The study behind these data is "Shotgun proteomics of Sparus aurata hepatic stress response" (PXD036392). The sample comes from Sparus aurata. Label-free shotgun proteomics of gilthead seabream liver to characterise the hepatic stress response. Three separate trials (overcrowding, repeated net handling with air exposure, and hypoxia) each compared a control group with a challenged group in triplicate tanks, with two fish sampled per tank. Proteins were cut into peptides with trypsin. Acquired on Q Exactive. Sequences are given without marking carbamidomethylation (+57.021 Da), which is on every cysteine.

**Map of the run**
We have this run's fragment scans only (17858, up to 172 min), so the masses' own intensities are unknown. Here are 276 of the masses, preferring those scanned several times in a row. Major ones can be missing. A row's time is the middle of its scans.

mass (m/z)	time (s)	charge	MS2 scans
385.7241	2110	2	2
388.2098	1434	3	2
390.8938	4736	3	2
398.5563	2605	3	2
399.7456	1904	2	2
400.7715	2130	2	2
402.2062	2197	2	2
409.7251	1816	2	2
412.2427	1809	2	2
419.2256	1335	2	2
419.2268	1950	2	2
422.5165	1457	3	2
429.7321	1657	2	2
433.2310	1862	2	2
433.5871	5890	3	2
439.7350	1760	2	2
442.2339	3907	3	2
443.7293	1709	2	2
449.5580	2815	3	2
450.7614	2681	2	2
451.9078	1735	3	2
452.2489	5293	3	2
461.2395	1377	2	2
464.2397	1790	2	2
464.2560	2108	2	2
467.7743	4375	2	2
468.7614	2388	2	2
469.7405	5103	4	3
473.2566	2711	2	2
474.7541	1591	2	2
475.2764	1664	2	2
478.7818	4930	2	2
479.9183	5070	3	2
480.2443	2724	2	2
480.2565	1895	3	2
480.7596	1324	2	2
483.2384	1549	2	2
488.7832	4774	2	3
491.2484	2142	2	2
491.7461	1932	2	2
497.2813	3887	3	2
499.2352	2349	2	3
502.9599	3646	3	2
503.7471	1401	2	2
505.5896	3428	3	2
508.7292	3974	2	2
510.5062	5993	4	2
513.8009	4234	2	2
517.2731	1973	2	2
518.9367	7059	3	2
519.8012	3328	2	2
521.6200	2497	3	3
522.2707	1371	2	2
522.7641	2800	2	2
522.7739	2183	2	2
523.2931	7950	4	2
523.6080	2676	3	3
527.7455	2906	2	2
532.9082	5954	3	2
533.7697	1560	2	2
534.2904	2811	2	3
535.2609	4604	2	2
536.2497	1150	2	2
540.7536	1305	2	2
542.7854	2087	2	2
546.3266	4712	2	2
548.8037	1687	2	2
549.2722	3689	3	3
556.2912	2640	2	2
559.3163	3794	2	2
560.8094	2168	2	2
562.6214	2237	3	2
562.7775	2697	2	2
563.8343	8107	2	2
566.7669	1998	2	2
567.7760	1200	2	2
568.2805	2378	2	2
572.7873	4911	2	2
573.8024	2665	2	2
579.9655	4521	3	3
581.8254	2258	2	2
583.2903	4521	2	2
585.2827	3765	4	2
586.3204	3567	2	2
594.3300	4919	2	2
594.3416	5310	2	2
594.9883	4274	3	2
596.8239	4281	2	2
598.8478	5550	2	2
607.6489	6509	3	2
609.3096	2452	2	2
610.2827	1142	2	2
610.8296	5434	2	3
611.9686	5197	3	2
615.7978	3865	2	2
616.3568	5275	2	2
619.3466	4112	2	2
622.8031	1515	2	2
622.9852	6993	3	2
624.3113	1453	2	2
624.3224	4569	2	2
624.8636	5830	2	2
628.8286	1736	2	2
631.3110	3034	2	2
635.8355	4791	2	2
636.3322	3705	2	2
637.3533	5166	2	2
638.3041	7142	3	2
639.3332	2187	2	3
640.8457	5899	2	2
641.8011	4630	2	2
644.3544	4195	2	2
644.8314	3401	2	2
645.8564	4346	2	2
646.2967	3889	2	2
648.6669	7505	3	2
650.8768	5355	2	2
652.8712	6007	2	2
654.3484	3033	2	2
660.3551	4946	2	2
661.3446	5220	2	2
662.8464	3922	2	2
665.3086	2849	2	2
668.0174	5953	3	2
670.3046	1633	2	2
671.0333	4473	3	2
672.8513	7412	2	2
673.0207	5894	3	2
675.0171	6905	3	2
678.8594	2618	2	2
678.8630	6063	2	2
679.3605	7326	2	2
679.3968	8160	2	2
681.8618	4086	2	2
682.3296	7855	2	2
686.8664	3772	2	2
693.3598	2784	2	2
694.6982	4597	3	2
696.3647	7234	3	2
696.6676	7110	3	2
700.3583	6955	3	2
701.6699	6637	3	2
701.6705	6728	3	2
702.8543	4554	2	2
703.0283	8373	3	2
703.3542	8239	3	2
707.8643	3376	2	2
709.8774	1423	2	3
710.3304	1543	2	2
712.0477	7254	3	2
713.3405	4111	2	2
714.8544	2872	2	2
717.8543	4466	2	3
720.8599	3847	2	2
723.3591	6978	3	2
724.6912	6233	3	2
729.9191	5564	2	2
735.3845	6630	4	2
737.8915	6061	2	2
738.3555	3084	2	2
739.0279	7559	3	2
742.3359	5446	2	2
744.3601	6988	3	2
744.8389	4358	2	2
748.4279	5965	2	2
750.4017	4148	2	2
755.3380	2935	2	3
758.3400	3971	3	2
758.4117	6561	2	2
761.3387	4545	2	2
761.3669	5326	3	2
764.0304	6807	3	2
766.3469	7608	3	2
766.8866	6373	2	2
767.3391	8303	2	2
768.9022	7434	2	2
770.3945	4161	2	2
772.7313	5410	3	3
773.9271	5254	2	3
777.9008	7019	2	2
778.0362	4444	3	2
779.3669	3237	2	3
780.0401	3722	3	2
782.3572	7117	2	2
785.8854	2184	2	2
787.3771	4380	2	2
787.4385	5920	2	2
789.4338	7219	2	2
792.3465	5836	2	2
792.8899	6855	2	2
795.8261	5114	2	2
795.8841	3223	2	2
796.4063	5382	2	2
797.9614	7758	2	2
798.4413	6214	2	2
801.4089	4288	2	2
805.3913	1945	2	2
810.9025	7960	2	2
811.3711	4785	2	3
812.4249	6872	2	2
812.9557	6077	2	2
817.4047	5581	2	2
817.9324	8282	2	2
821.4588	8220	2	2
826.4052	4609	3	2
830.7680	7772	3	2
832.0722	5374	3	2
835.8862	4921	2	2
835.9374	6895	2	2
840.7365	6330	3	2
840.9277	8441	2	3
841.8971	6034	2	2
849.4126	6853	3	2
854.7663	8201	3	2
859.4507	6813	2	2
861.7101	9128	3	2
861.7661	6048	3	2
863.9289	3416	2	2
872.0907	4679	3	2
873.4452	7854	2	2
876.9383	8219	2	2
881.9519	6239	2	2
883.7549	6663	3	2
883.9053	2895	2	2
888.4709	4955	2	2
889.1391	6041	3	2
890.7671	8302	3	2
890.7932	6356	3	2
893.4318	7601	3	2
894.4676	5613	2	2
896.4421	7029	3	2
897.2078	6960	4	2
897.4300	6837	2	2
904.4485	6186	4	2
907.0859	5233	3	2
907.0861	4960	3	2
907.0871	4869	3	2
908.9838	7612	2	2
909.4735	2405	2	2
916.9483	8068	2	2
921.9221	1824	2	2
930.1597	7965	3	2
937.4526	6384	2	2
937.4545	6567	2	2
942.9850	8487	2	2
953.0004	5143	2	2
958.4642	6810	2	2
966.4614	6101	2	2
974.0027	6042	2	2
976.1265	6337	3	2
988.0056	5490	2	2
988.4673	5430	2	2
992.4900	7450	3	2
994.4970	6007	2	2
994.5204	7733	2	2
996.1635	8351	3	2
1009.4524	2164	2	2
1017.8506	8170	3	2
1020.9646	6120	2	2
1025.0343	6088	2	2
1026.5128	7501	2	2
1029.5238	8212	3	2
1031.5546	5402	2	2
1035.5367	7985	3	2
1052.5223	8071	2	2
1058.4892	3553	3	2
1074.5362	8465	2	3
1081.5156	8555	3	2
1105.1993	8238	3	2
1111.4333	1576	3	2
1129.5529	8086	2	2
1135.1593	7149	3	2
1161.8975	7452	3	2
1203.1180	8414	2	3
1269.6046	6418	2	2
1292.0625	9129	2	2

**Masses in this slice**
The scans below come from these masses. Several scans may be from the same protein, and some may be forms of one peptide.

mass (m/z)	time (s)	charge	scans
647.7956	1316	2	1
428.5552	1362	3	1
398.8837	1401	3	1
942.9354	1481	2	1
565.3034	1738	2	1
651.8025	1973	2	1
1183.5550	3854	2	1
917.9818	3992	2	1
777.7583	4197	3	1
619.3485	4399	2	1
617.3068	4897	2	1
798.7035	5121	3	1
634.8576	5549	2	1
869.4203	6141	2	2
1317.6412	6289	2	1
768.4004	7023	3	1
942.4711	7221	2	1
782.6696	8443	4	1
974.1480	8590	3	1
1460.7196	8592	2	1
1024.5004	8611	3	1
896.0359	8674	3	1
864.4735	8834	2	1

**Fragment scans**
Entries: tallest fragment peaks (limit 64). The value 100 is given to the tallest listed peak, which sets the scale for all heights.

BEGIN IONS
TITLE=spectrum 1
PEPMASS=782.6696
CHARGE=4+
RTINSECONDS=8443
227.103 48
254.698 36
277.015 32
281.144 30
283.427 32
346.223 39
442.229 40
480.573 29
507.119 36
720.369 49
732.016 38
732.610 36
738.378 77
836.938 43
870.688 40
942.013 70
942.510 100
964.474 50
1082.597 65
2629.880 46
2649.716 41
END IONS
Proposed peptide: HILSDATPEPALPLGVLTSENRDVWAGLR (0.60)
Fragment ions: 942.510 y17^2+ isotope | 738.378 b7 | 942.013 y17^2+ | 1082.597 y20^2+ | 964.474 b9 | 720.369 b7-H2O | 227.103 int(PE) | 836.938 y15^2+ | 346.223 b3-H2O

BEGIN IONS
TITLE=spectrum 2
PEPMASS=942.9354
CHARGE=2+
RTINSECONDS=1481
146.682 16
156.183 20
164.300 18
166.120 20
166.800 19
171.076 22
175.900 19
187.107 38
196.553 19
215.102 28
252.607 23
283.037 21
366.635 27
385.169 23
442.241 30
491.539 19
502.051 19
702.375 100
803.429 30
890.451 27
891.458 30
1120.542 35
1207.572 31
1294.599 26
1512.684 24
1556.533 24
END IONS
Proposed peptide: DVTSTSSSTESTPGQSSVK (0.90)
Fragment ions: 702.375 y7 | 187.107 a2 | 1120.542 y11 | 1207.572 y12 | 803.429 y8 | 891.458 y9 isotope | 215.102 b2 | 890.451 y9 | 1294.599 y13 | 385.169 b4-H2O

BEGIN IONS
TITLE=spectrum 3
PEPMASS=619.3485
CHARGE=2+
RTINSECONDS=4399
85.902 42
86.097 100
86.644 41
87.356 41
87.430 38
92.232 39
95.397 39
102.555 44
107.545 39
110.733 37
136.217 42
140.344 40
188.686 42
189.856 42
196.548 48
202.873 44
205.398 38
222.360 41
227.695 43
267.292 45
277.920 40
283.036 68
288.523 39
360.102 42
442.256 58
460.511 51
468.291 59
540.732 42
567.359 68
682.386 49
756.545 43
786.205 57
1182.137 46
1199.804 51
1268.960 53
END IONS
Proposed peptide: LGGTNLDVPVPR (0.90)
Fragment ions: 86.097 L/I immonium | 567.359 y5 | 468.291 y4 | 682.386 y6

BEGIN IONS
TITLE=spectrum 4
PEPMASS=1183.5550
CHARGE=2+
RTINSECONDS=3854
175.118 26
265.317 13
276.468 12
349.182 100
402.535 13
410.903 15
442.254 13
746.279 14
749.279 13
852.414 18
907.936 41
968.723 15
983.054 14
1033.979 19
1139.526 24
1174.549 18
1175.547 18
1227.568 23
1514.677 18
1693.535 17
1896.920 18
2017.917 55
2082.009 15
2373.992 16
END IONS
Proposed peptide: LGEHDIYRNEGTEQFIDSSR (0.90)
Fragment ions: 349.182 y3 | 2017.917 b17 | 907.936 y15^2+ | 175.118 y1 | 1139.526 y10 | 1227.568 b10 | 1033.979 y17^2+ | 852.414 y7 | 1514.677 b13 | 1174.549 parent-H2O^2+

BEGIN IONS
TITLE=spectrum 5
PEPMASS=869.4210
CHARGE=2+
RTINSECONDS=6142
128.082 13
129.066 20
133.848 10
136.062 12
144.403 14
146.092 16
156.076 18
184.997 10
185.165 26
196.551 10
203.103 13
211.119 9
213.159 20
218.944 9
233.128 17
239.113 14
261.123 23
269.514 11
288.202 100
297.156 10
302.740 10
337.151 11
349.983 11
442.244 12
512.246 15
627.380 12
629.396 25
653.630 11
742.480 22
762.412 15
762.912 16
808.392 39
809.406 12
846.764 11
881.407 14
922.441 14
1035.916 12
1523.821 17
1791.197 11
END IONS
Proposed peptide: QQPYLWNPAQIQDH (0.90)
Fragment ions: 808.392 y7 | 156.076 y1 | 512.246 y4 | 239.113 b2-H2O | 922.441 y8 | 337.151 b3-NH3
Further peaks fit a co-eluting peptide: IVTGGSDNHLILLDLR, charge 2, m/z 868.49; its peaks: 213.159 b2 | 288.202 y2 | 629.396 y5 | 742.480 y6 | 881.407 b9 | 1523.821 y14

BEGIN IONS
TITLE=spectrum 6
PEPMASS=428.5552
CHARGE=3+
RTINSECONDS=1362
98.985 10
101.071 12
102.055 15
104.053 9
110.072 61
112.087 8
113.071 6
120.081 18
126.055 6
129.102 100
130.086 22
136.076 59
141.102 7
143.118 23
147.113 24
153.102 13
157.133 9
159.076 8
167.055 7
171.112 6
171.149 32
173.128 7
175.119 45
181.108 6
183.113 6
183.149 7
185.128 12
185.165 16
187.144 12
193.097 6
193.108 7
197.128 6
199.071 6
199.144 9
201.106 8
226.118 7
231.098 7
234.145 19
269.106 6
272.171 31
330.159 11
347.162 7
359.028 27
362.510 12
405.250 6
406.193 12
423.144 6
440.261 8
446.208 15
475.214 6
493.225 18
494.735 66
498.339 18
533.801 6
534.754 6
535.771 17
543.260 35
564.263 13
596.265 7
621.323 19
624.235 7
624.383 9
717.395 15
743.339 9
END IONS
Proposed peptide: VVPPMGEEGGRR (0.90)
Fragment ions: 494.735 y9^2+ | 175.119 y1 | 543.260 y10^2+ | 171.149 a2 | 446.208 y8^2+ | 102.055 E immonium | 362.510 y10^3+ | 330.159 y9^3+ | 199.144 b2 | 104.053 M immonium | 743.339 y7-NH3 | 112.087 R-NH3 immonium

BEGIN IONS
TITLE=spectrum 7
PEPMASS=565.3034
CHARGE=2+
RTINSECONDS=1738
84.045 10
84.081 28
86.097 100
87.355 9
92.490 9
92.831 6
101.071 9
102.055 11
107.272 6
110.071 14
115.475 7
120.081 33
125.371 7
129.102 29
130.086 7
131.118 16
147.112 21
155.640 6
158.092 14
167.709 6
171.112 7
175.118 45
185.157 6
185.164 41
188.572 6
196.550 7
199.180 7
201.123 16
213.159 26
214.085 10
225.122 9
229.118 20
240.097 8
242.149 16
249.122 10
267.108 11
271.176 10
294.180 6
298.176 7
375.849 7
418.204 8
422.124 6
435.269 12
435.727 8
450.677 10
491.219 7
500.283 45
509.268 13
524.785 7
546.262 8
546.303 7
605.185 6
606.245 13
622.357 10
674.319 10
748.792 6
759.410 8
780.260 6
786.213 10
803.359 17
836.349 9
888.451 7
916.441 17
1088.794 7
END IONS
Proposed peptide: LQEHLSQFK (0.99)
Fragment ions: 86.097 L/I immonium | 120.081 F immonium | 129.102 y1-H2O | 84.081 K-NH3 immonium | 147.112 y1 | 242.149 b2 | 110.071 H immonium | 509.268 y4 | 102.055 E immonium | 622.357 y5 | 84.045 E-H2O immonium | 101.071 Q immonium | 225.122 b2-NH3 | 759.410 y6 | 435.727 y7-H2O^2+ | 130.086 y1-NH3 | 491.219 b4-NH3 | 888.451 y7 | 294.180 y2

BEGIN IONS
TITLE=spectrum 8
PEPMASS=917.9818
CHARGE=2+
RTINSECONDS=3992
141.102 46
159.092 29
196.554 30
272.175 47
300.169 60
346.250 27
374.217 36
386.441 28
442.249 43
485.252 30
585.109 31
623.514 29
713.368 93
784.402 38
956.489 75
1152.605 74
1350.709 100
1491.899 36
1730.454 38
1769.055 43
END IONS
Proposed peptide: LWGQPTPVTAAPANQQR (0.90)
Fragment ions: 1350.709 y13 | 713.368 y6 | 956.489 y9 | 1152.605 y11 | 300.169 b2 | 272.175 a2 | 784.402 y7 | 485.252 b4 | 159.092 W immonium

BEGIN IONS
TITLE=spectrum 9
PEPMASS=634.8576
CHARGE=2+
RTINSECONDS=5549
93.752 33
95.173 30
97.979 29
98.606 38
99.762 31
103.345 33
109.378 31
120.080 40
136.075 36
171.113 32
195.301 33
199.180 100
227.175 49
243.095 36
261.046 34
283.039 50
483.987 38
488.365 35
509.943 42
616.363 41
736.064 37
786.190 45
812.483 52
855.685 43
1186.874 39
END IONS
Proposed peptide: LLDDPVVADIAK (0.90)
Fragment ions: 199.180 a2 | 812.483 y8 | 227.175 b2 | 616.363 y6

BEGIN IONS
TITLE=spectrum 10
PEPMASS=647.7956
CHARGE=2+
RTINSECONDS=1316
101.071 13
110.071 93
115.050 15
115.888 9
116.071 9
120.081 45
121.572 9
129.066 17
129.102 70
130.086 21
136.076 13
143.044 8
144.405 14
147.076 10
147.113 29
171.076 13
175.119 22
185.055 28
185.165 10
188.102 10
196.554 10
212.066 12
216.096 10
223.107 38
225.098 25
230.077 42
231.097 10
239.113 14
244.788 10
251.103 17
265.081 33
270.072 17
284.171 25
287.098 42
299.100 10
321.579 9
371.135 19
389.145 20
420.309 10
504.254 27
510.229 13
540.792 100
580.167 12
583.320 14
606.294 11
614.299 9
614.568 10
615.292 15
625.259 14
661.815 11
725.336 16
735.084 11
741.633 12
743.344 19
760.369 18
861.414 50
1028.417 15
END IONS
Proposed peptide: DNGFTQQGYHK (0.99)
Fragment ions: 110.071 H immonium | 129.102 y1-H2O | 861.414 y7 | 120.081 F immonium | 230.077 b2 | 287.098 b3 | 147.113 y1 | 504.254 y4 | 284.171 y2 | 130.086 y1-NH3 | 743.344 y6-NH3 | 760.369 y6 | 270.072 b3-NH3 | 615.292 y5-NH3 | 136.076 Y immonium | 101.071 Q immonium | 212.066 b2-H2O

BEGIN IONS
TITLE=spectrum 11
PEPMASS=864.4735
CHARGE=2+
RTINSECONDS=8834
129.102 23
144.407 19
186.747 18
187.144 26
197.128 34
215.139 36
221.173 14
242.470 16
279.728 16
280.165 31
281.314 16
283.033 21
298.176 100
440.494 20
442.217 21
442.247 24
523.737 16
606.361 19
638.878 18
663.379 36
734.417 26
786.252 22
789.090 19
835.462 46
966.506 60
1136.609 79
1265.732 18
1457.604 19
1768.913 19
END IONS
Proposed peptide: ITTLYGLMTAGAQLFK (0.90)
Fragment ions: 298.176 b3-H2O | 1136.609 y11 | 966.506 y9 | 835.462 y8 | 663.379 y6 | 215.139 b2 | 197.128 b2-H2O | 187.144 a2 | 734.417 y7 | 129.102 y1-H2O | 606.361 y5

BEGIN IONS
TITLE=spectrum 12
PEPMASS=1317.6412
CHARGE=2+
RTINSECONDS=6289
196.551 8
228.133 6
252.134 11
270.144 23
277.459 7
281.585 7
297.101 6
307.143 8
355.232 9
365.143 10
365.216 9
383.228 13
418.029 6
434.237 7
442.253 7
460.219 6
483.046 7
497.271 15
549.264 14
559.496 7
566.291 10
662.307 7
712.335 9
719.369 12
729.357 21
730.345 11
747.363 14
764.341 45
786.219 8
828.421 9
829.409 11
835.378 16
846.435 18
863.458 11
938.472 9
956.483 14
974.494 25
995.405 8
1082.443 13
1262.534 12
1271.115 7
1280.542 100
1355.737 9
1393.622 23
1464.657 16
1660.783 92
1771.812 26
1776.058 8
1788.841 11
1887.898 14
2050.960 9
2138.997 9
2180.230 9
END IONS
Proposed peptide: PATLNSYVQPVALPTSCAPAGTMCK (0.99)
Fragment ions: 1280.542 y12 | 1660.783 y16 | 764.341 y7 | 1771.812 y17-NH3 | 974.494 b9 | 270.144 b3 | 1393.622 y13 | 729.357 b7-H2O | 846.435 b8 | 1464.657 y14 | 835.378 y8 | 497.271 b5 | 956.483 b9-H2O | 747.363 b7 | 1887.898 y18 | 1082.443 y10 | 383.228 b4 | 1262.534 y12-H2O | 719.369 a7 | 730.345 b7-NH3 | 252.134 b3-H2O | 1788.841 y17 | 829.409 b8-NH3 | 566.291 b6-H2O | 365.143 int(NSY) | 2050.960 y19 | 365.216 b4-H2O | 828.421 b8-H2O | 355.232 a4 | 307.143 y2 | 995.405 y9 | 228.133 int(LN)

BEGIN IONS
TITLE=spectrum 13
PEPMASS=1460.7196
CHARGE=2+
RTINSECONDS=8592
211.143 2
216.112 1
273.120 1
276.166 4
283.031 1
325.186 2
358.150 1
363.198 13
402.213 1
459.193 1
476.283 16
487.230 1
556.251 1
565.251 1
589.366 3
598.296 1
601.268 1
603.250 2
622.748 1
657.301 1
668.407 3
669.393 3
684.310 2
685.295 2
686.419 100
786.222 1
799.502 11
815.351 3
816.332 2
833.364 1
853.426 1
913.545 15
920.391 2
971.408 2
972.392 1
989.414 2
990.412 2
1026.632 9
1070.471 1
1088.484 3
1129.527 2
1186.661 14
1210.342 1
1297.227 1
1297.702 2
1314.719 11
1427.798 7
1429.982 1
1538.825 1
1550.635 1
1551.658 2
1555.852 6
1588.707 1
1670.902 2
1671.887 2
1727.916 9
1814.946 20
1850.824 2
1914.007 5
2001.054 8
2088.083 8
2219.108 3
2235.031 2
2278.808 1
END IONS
Proposed peptide: VSGWGNTMSSVSGDQLQCLNIPILSTR (0.99)
Fragment ions: 686.419 y6 | 1814.946 y16 | 476.283 y4 | 913.545 y8 | 1186.661 y10 | 363.198 y3 | 799.502 y7 | 1314.719 y11 | 1727.916 y15 | 1026.632 y9 | 2001.054 y18 | 2088.083 y19 | 1427.798 y12 | 1555.852 y13 | 1914.007 y17 | 276.166 y2 | 669.393 y6-NH3 | 2219.108 y20 | 815.351 b8-H2O | 589.366 y5 | 1088.484 b11-H2O | 668.407 y6-H2O | 816.332 b8-NH3 | 990.412 b10-H2O isotope | 684.310 b7-H2O | 989.414 b10-H2O | 325.186 int(NIP) | 685.295 b7-NH3 | 1670.902 y14 | 920.391 b9 | 2235.031 b21 | 1297.702 y11-NH3 | 211.143 int(IP) | 833.364 b8 | 1538.825 y13-NH3 | 1588.707 b16-H2O | 273.120 int(GNT) | 487.230 b5 | 358.150 int(WGN) | 601.268 b6

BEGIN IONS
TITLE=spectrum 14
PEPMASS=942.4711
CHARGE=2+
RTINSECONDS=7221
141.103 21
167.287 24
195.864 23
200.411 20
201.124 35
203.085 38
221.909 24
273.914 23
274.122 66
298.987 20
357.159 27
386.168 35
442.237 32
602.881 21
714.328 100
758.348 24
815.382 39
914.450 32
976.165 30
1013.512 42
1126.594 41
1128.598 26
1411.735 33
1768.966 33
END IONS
Proposed peptide: MAAAGADAVLVVTPCFYK (0.90)
Fragment ions: 714.328 y5 | 274.122 b3 | 1013.512 y8 | 1126.594 y9 | 815.382 y6 | 203.085 b2 | 201.124 int(VT) | 1411.735 y12 | 914.450 y7 | 758.348 b9

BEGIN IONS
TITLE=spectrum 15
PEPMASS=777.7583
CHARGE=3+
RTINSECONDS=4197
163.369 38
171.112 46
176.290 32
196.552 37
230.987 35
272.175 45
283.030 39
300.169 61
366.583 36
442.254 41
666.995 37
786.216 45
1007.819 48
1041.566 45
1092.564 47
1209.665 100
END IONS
Proposed peptide: LWGQPTPVTAAPANQQRPASKL (0.60)
Fragment ions: 1209.665 y11 | 300.169 b2 | 1041.566 y9 | 272.175 a2

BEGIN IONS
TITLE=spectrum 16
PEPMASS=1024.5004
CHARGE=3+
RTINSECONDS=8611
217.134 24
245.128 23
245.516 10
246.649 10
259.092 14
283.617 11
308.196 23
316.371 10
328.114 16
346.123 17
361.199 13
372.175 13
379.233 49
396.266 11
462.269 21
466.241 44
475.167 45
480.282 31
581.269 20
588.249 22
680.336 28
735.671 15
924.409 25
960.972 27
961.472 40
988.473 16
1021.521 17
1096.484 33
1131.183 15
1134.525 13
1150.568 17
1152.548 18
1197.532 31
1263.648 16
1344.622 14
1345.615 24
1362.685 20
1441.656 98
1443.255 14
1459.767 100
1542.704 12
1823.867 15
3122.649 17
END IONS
Proposed peptide: TAAAGMDLSGIYPPIATPFTATEDVDYQR (0.90)
Fragment ions: 1441.656 y12 | 379.233 int(PPIA) | 466.241 y3 | 961.472 y17^2+ isotope | 1096.484 y9 | 1197.532 y10 | 480.282 int(PPIAT) | 680.336 y5 | 960.972 y17^2+ | 924.409 y7 | 308.196 int(PPI) | 581.269 y4 | 346.123 int(TED) | 328.114 int(TED-H2O) | 988.473 b11 | 1823.867 y16 | 1344.622 y11 | 1542.704 y13

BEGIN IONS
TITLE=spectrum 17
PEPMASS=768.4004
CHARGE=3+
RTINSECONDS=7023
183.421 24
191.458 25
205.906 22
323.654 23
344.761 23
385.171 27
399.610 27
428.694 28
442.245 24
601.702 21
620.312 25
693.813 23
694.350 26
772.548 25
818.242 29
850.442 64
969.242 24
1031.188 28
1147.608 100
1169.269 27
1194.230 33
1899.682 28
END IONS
Proposed peptide: QSDVVVAEVTQPSLGVGYELGR (0.60)
Fragment ions: 1147.608 y11 | 850.442 y8 | 694.350 y6 | 620.312 y5-NH3

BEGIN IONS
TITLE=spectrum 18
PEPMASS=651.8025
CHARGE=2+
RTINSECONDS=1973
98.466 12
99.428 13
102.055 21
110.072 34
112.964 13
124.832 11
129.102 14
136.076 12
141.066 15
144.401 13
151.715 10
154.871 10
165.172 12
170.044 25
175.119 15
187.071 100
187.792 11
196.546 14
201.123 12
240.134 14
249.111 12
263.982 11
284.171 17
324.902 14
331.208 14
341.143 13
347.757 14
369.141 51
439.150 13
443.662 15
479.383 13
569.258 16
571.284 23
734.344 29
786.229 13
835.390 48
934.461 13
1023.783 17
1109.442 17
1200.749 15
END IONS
Proposed peptide: [Gln->pyro-Glu]-QAGEVTYADTHK (0.90)
Fragment ions: 369.141 b4 | 835.390 y7 | 110.072 H immonium | 734.344 y6 | 571.284 y5 | 102.055 E immonium | 284.171 y2 | 569.258 b6 | 129.102 y1-H2O | 341.143 a4 | 934.461 y8 | 136.076 Y immonium

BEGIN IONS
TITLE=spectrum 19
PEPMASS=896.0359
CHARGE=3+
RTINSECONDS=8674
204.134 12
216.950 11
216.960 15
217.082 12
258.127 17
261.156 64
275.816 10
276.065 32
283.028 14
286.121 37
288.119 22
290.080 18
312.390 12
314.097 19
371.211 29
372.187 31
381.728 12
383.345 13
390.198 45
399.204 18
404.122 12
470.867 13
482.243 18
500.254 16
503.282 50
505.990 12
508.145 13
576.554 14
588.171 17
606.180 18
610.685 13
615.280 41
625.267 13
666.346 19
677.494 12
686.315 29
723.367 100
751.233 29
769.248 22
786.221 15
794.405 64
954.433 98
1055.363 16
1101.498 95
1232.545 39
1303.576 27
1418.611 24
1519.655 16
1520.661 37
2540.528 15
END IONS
Proposed peptide: DCENSYPGMITDAMFCAGYLEGGK (0.99)
Fragment ions: 723.367 y7 | 954.433 y9 | 1101.498 y10 | 261.156 y3 | 794.405 y8 | 503.282 y5 | 390.198 y4 | 615.280 int(PGMITD) | 1232.545 y11 | 286.121 int(PGM) | 276.065 b2 | 372.187 y4-H2O | 751.233 b6-H2O | 1303.576 y12 | 1418.611 y13 | 769.248 b6 | 288.119 int(TDA) | 666.346 y6 | 606.180 b5 | 399.204 int(PGMI) | 290.080 int(CE) | 588.171 b5-H2O | 1519.655 y14 | 500.254 int(PGMIT) | 204.134 y2 | 404.122 int(CEN) | 217.082 int(TD)

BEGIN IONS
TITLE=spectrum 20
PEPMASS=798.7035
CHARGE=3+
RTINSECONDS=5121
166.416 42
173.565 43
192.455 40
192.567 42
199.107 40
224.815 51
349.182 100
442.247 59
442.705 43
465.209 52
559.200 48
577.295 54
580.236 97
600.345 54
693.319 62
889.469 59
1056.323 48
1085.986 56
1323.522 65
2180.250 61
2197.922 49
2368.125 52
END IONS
Proposed peptide: [Formyl]-LGEHDIYRNEGTEQFIDSSR (0.40)
Fragment ions: 349.182 y3 | 580.236 b5 | 693.319 b6 | 577.295 y5 | 465.209 b4 | 199.107 b2

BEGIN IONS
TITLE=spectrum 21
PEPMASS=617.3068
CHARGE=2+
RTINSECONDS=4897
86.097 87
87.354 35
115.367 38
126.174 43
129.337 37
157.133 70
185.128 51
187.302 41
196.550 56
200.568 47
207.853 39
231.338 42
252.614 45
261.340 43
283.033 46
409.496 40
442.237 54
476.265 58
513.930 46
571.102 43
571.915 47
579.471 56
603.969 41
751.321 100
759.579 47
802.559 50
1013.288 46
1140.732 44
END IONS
Proposed peptide: ALNALCDGLMR (0.90)
Fragment ions: 751.321 y6 | 86.097 L/I immonium | 157.133 a2 | 476.265 y4 | 185.128 b2

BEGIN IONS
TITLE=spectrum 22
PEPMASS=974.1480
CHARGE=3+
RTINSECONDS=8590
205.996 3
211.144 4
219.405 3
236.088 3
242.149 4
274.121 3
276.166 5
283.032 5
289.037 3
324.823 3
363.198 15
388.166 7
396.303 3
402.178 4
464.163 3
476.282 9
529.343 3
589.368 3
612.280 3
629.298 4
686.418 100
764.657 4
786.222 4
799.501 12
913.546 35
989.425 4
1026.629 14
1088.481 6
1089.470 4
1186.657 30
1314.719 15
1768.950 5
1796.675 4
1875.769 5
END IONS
The same neutral mass as scan 13, in a different charge state and at about the same time. Shared peaks include that scan's y4, y5, y6, y7, y8, y9, y10 and y11.
Proposed peptide: VSGWGNTMSSVSGDQLQCLNIPILSTR (0.90)
Fragment ions: 686.418 y6 | 913.546 y8 | 1186.657 y10 | 1314.719 y11 | 363.198 y3 | 1026.629 y9 | 799.501 y7 | 476.282 y4 | 388.166 int(CLN) | 1088.481 b11-H2O | 276.166 y2 | 242.149 int(QL) | 1089.470 b11-NH3 | 211.144 int(IP) | 402.178 int(LQC) | 589.368 y5 | 274.121 int(CL)

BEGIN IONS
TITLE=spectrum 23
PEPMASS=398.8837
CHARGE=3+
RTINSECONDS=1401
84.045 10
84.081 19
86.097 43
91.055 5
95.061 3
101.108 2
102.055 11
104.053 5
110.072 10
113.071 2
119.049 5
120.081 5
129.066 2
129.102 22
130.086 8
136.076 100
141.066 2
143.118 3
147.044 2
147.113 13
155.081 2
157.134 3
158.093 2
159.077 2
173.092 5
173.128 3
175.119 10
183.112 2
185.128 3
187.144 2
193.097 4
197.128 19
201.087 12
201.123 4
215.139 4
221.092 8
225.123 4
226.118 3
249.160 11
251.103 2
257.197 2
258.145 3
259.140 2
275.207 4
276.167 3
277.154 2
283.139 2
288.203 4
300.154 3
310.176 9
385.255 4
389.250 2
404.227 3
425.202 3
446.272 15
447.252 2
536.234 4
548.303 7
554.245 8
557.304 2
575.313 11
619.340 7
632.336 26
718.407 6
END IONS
Proposed peptide: YLAEVATGDKK (0.99)
Fragment ions: 136.076 Y immonium | 86.097 L/I immonium | 129.102 y1-H2O | 84.081 K-NH3 immonium | 147.113 y1 | 201.087 int(AE) | 102.055 E immonium | 249.160 a2 | 84.045 E-H2O immonium | 310.176 y6^2+ | 130.086 y1-NH3 | 548.303 y5 | 619.340 y6 | 718.407 y7 | 173.092 int(AT) | 275.207 y2 | 157.134 int(LA-CO) | 185.128 int(LA) | 300.154 int(AEV) | 141.066 int(TG-H2O) | 447.252 y4 | 155.081 int(AT-H2O) | 159.077 int(TG) | 277.154 b2 | 101.108 K immonium | 257.197 y2-H2O

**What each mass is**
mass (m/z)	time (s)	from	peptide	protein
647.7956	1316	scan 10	DNGFTQQGYHK	larp1b
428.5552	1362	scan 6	VVPPMGEEGGRR	larp1b
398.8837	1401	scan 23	YLAEVATGDKK	Tyrosine 3-monooxygenase/tryptophan 5-monooxygenase activation protein, beta polypeptide like (A0A671V5M6)
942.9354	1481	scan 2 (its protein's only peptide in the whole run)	DVTSTSSSTESTPGQSSVK	KANK2 (rests on one peptide)
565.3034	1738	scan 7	LQEHLSQFK	larp1b
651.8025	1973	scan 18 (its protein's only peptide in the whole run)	[Gln->pyro-Glu]-QAGEVTYADTHK	srsf4 (rests on one peptide)
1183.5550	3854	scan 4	LGEHDIYRNEGTEQFIDSSR	a variant or close relative of trypsin (A0A671WLF8)
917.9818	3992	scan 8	LWGQPTPVTAAPANQQR	Allantoate amidinohydrolase (S4W3N7)
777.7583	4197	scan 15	LWGQPTPVTAAPANQQRPASKL (uncertain)	Allantoate amidinohydrolase (S4W3N7), if the peptide is right
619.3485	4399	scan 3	LGGTNLDVPVPR	Far upstream element-binding protein 3-like (A0A671TP45)
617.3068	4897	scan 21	ALNALCDGLMR	ECH
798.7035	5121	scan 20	[Formyl]-LGEHDIYRNEGTEQFIDSSR (only a guess)	a variant or close relative of trypsin (A0A671WLF8), if the peptide is right
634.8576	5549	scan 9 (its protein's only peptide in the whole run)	LLDDPVVADIAK	alcohol dehydrogenase (NADP(+)) (A0A671UPM2) (rests on one peptide)
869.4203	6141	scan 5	QQPYLWNPAQIQDH	Far upstream element-binding protein 3-like (A0A671TP45)
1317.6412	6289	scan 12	PATLNSYVQPVALPTSCAPAGTMCK	a variant or close relative of trypsin (A0A671WLF8)
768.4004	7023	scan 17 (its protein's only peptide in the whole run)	QSDVVVAEVTQPSLGVGYELGR (uncertain)	DNPH1, if the peptide is right (rests on one peptide)
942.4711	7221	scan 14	MAAAGADAVLVVTPCFYK	HOGA1
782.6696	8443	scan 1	HILSDATPEPALPLGVLTSENRDVWAGLR (uncertain)	CPT2, if the peptide is right
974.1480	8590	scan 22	VSGWGNTMSSVSGDQLQCLNIPILSTR	a variant or close relative of trypsin (A0A671WLF8)
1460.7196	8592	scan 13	VSGWGNTMSSVSGDQLQCLNIPILSTR	a variant or close relative of trypsin (A0A671WLF8)
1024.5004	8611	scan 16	TAAAGMDLSGIYPPIATPFTATEDVDYQR	HOGA1
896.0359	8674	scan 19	DCENSYPGMITDAMFCAGYLEGGK	trypsin (A0A671WLF8)
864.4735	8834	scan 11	ITTLYGLMTAGAQLFK	selenol

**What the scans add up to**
- Scans 3 and 5: 2 peptides of Far upstream element-binding protein 3-like (LOC115581238, A0A671TP45). These scans cover residues 254-265 and 549-562 of its 562 residues.
- Scans 4, 12, 13, 19 and 22: 4 peptides of trypsin (LOC115566653, A0A671WLF8) or of its close relatives. Scan 20 may belong here too.
- Scans 6, 7 and 10: 3 peptides of La ribonucleoprotein 1B (larp1b, A0A671XEP1). These scans cover residues 875-885, 1004-1012 and 1019-1030 of its 1107 residues.
- Scans 14 and 16: 2 peptides of 4-hydroxy-2-oxoglutarate aldolase, mitochondrial (HOGA1, A0A671WT36). These scans cover residues 29-57 and 126-143 of its 328 residues.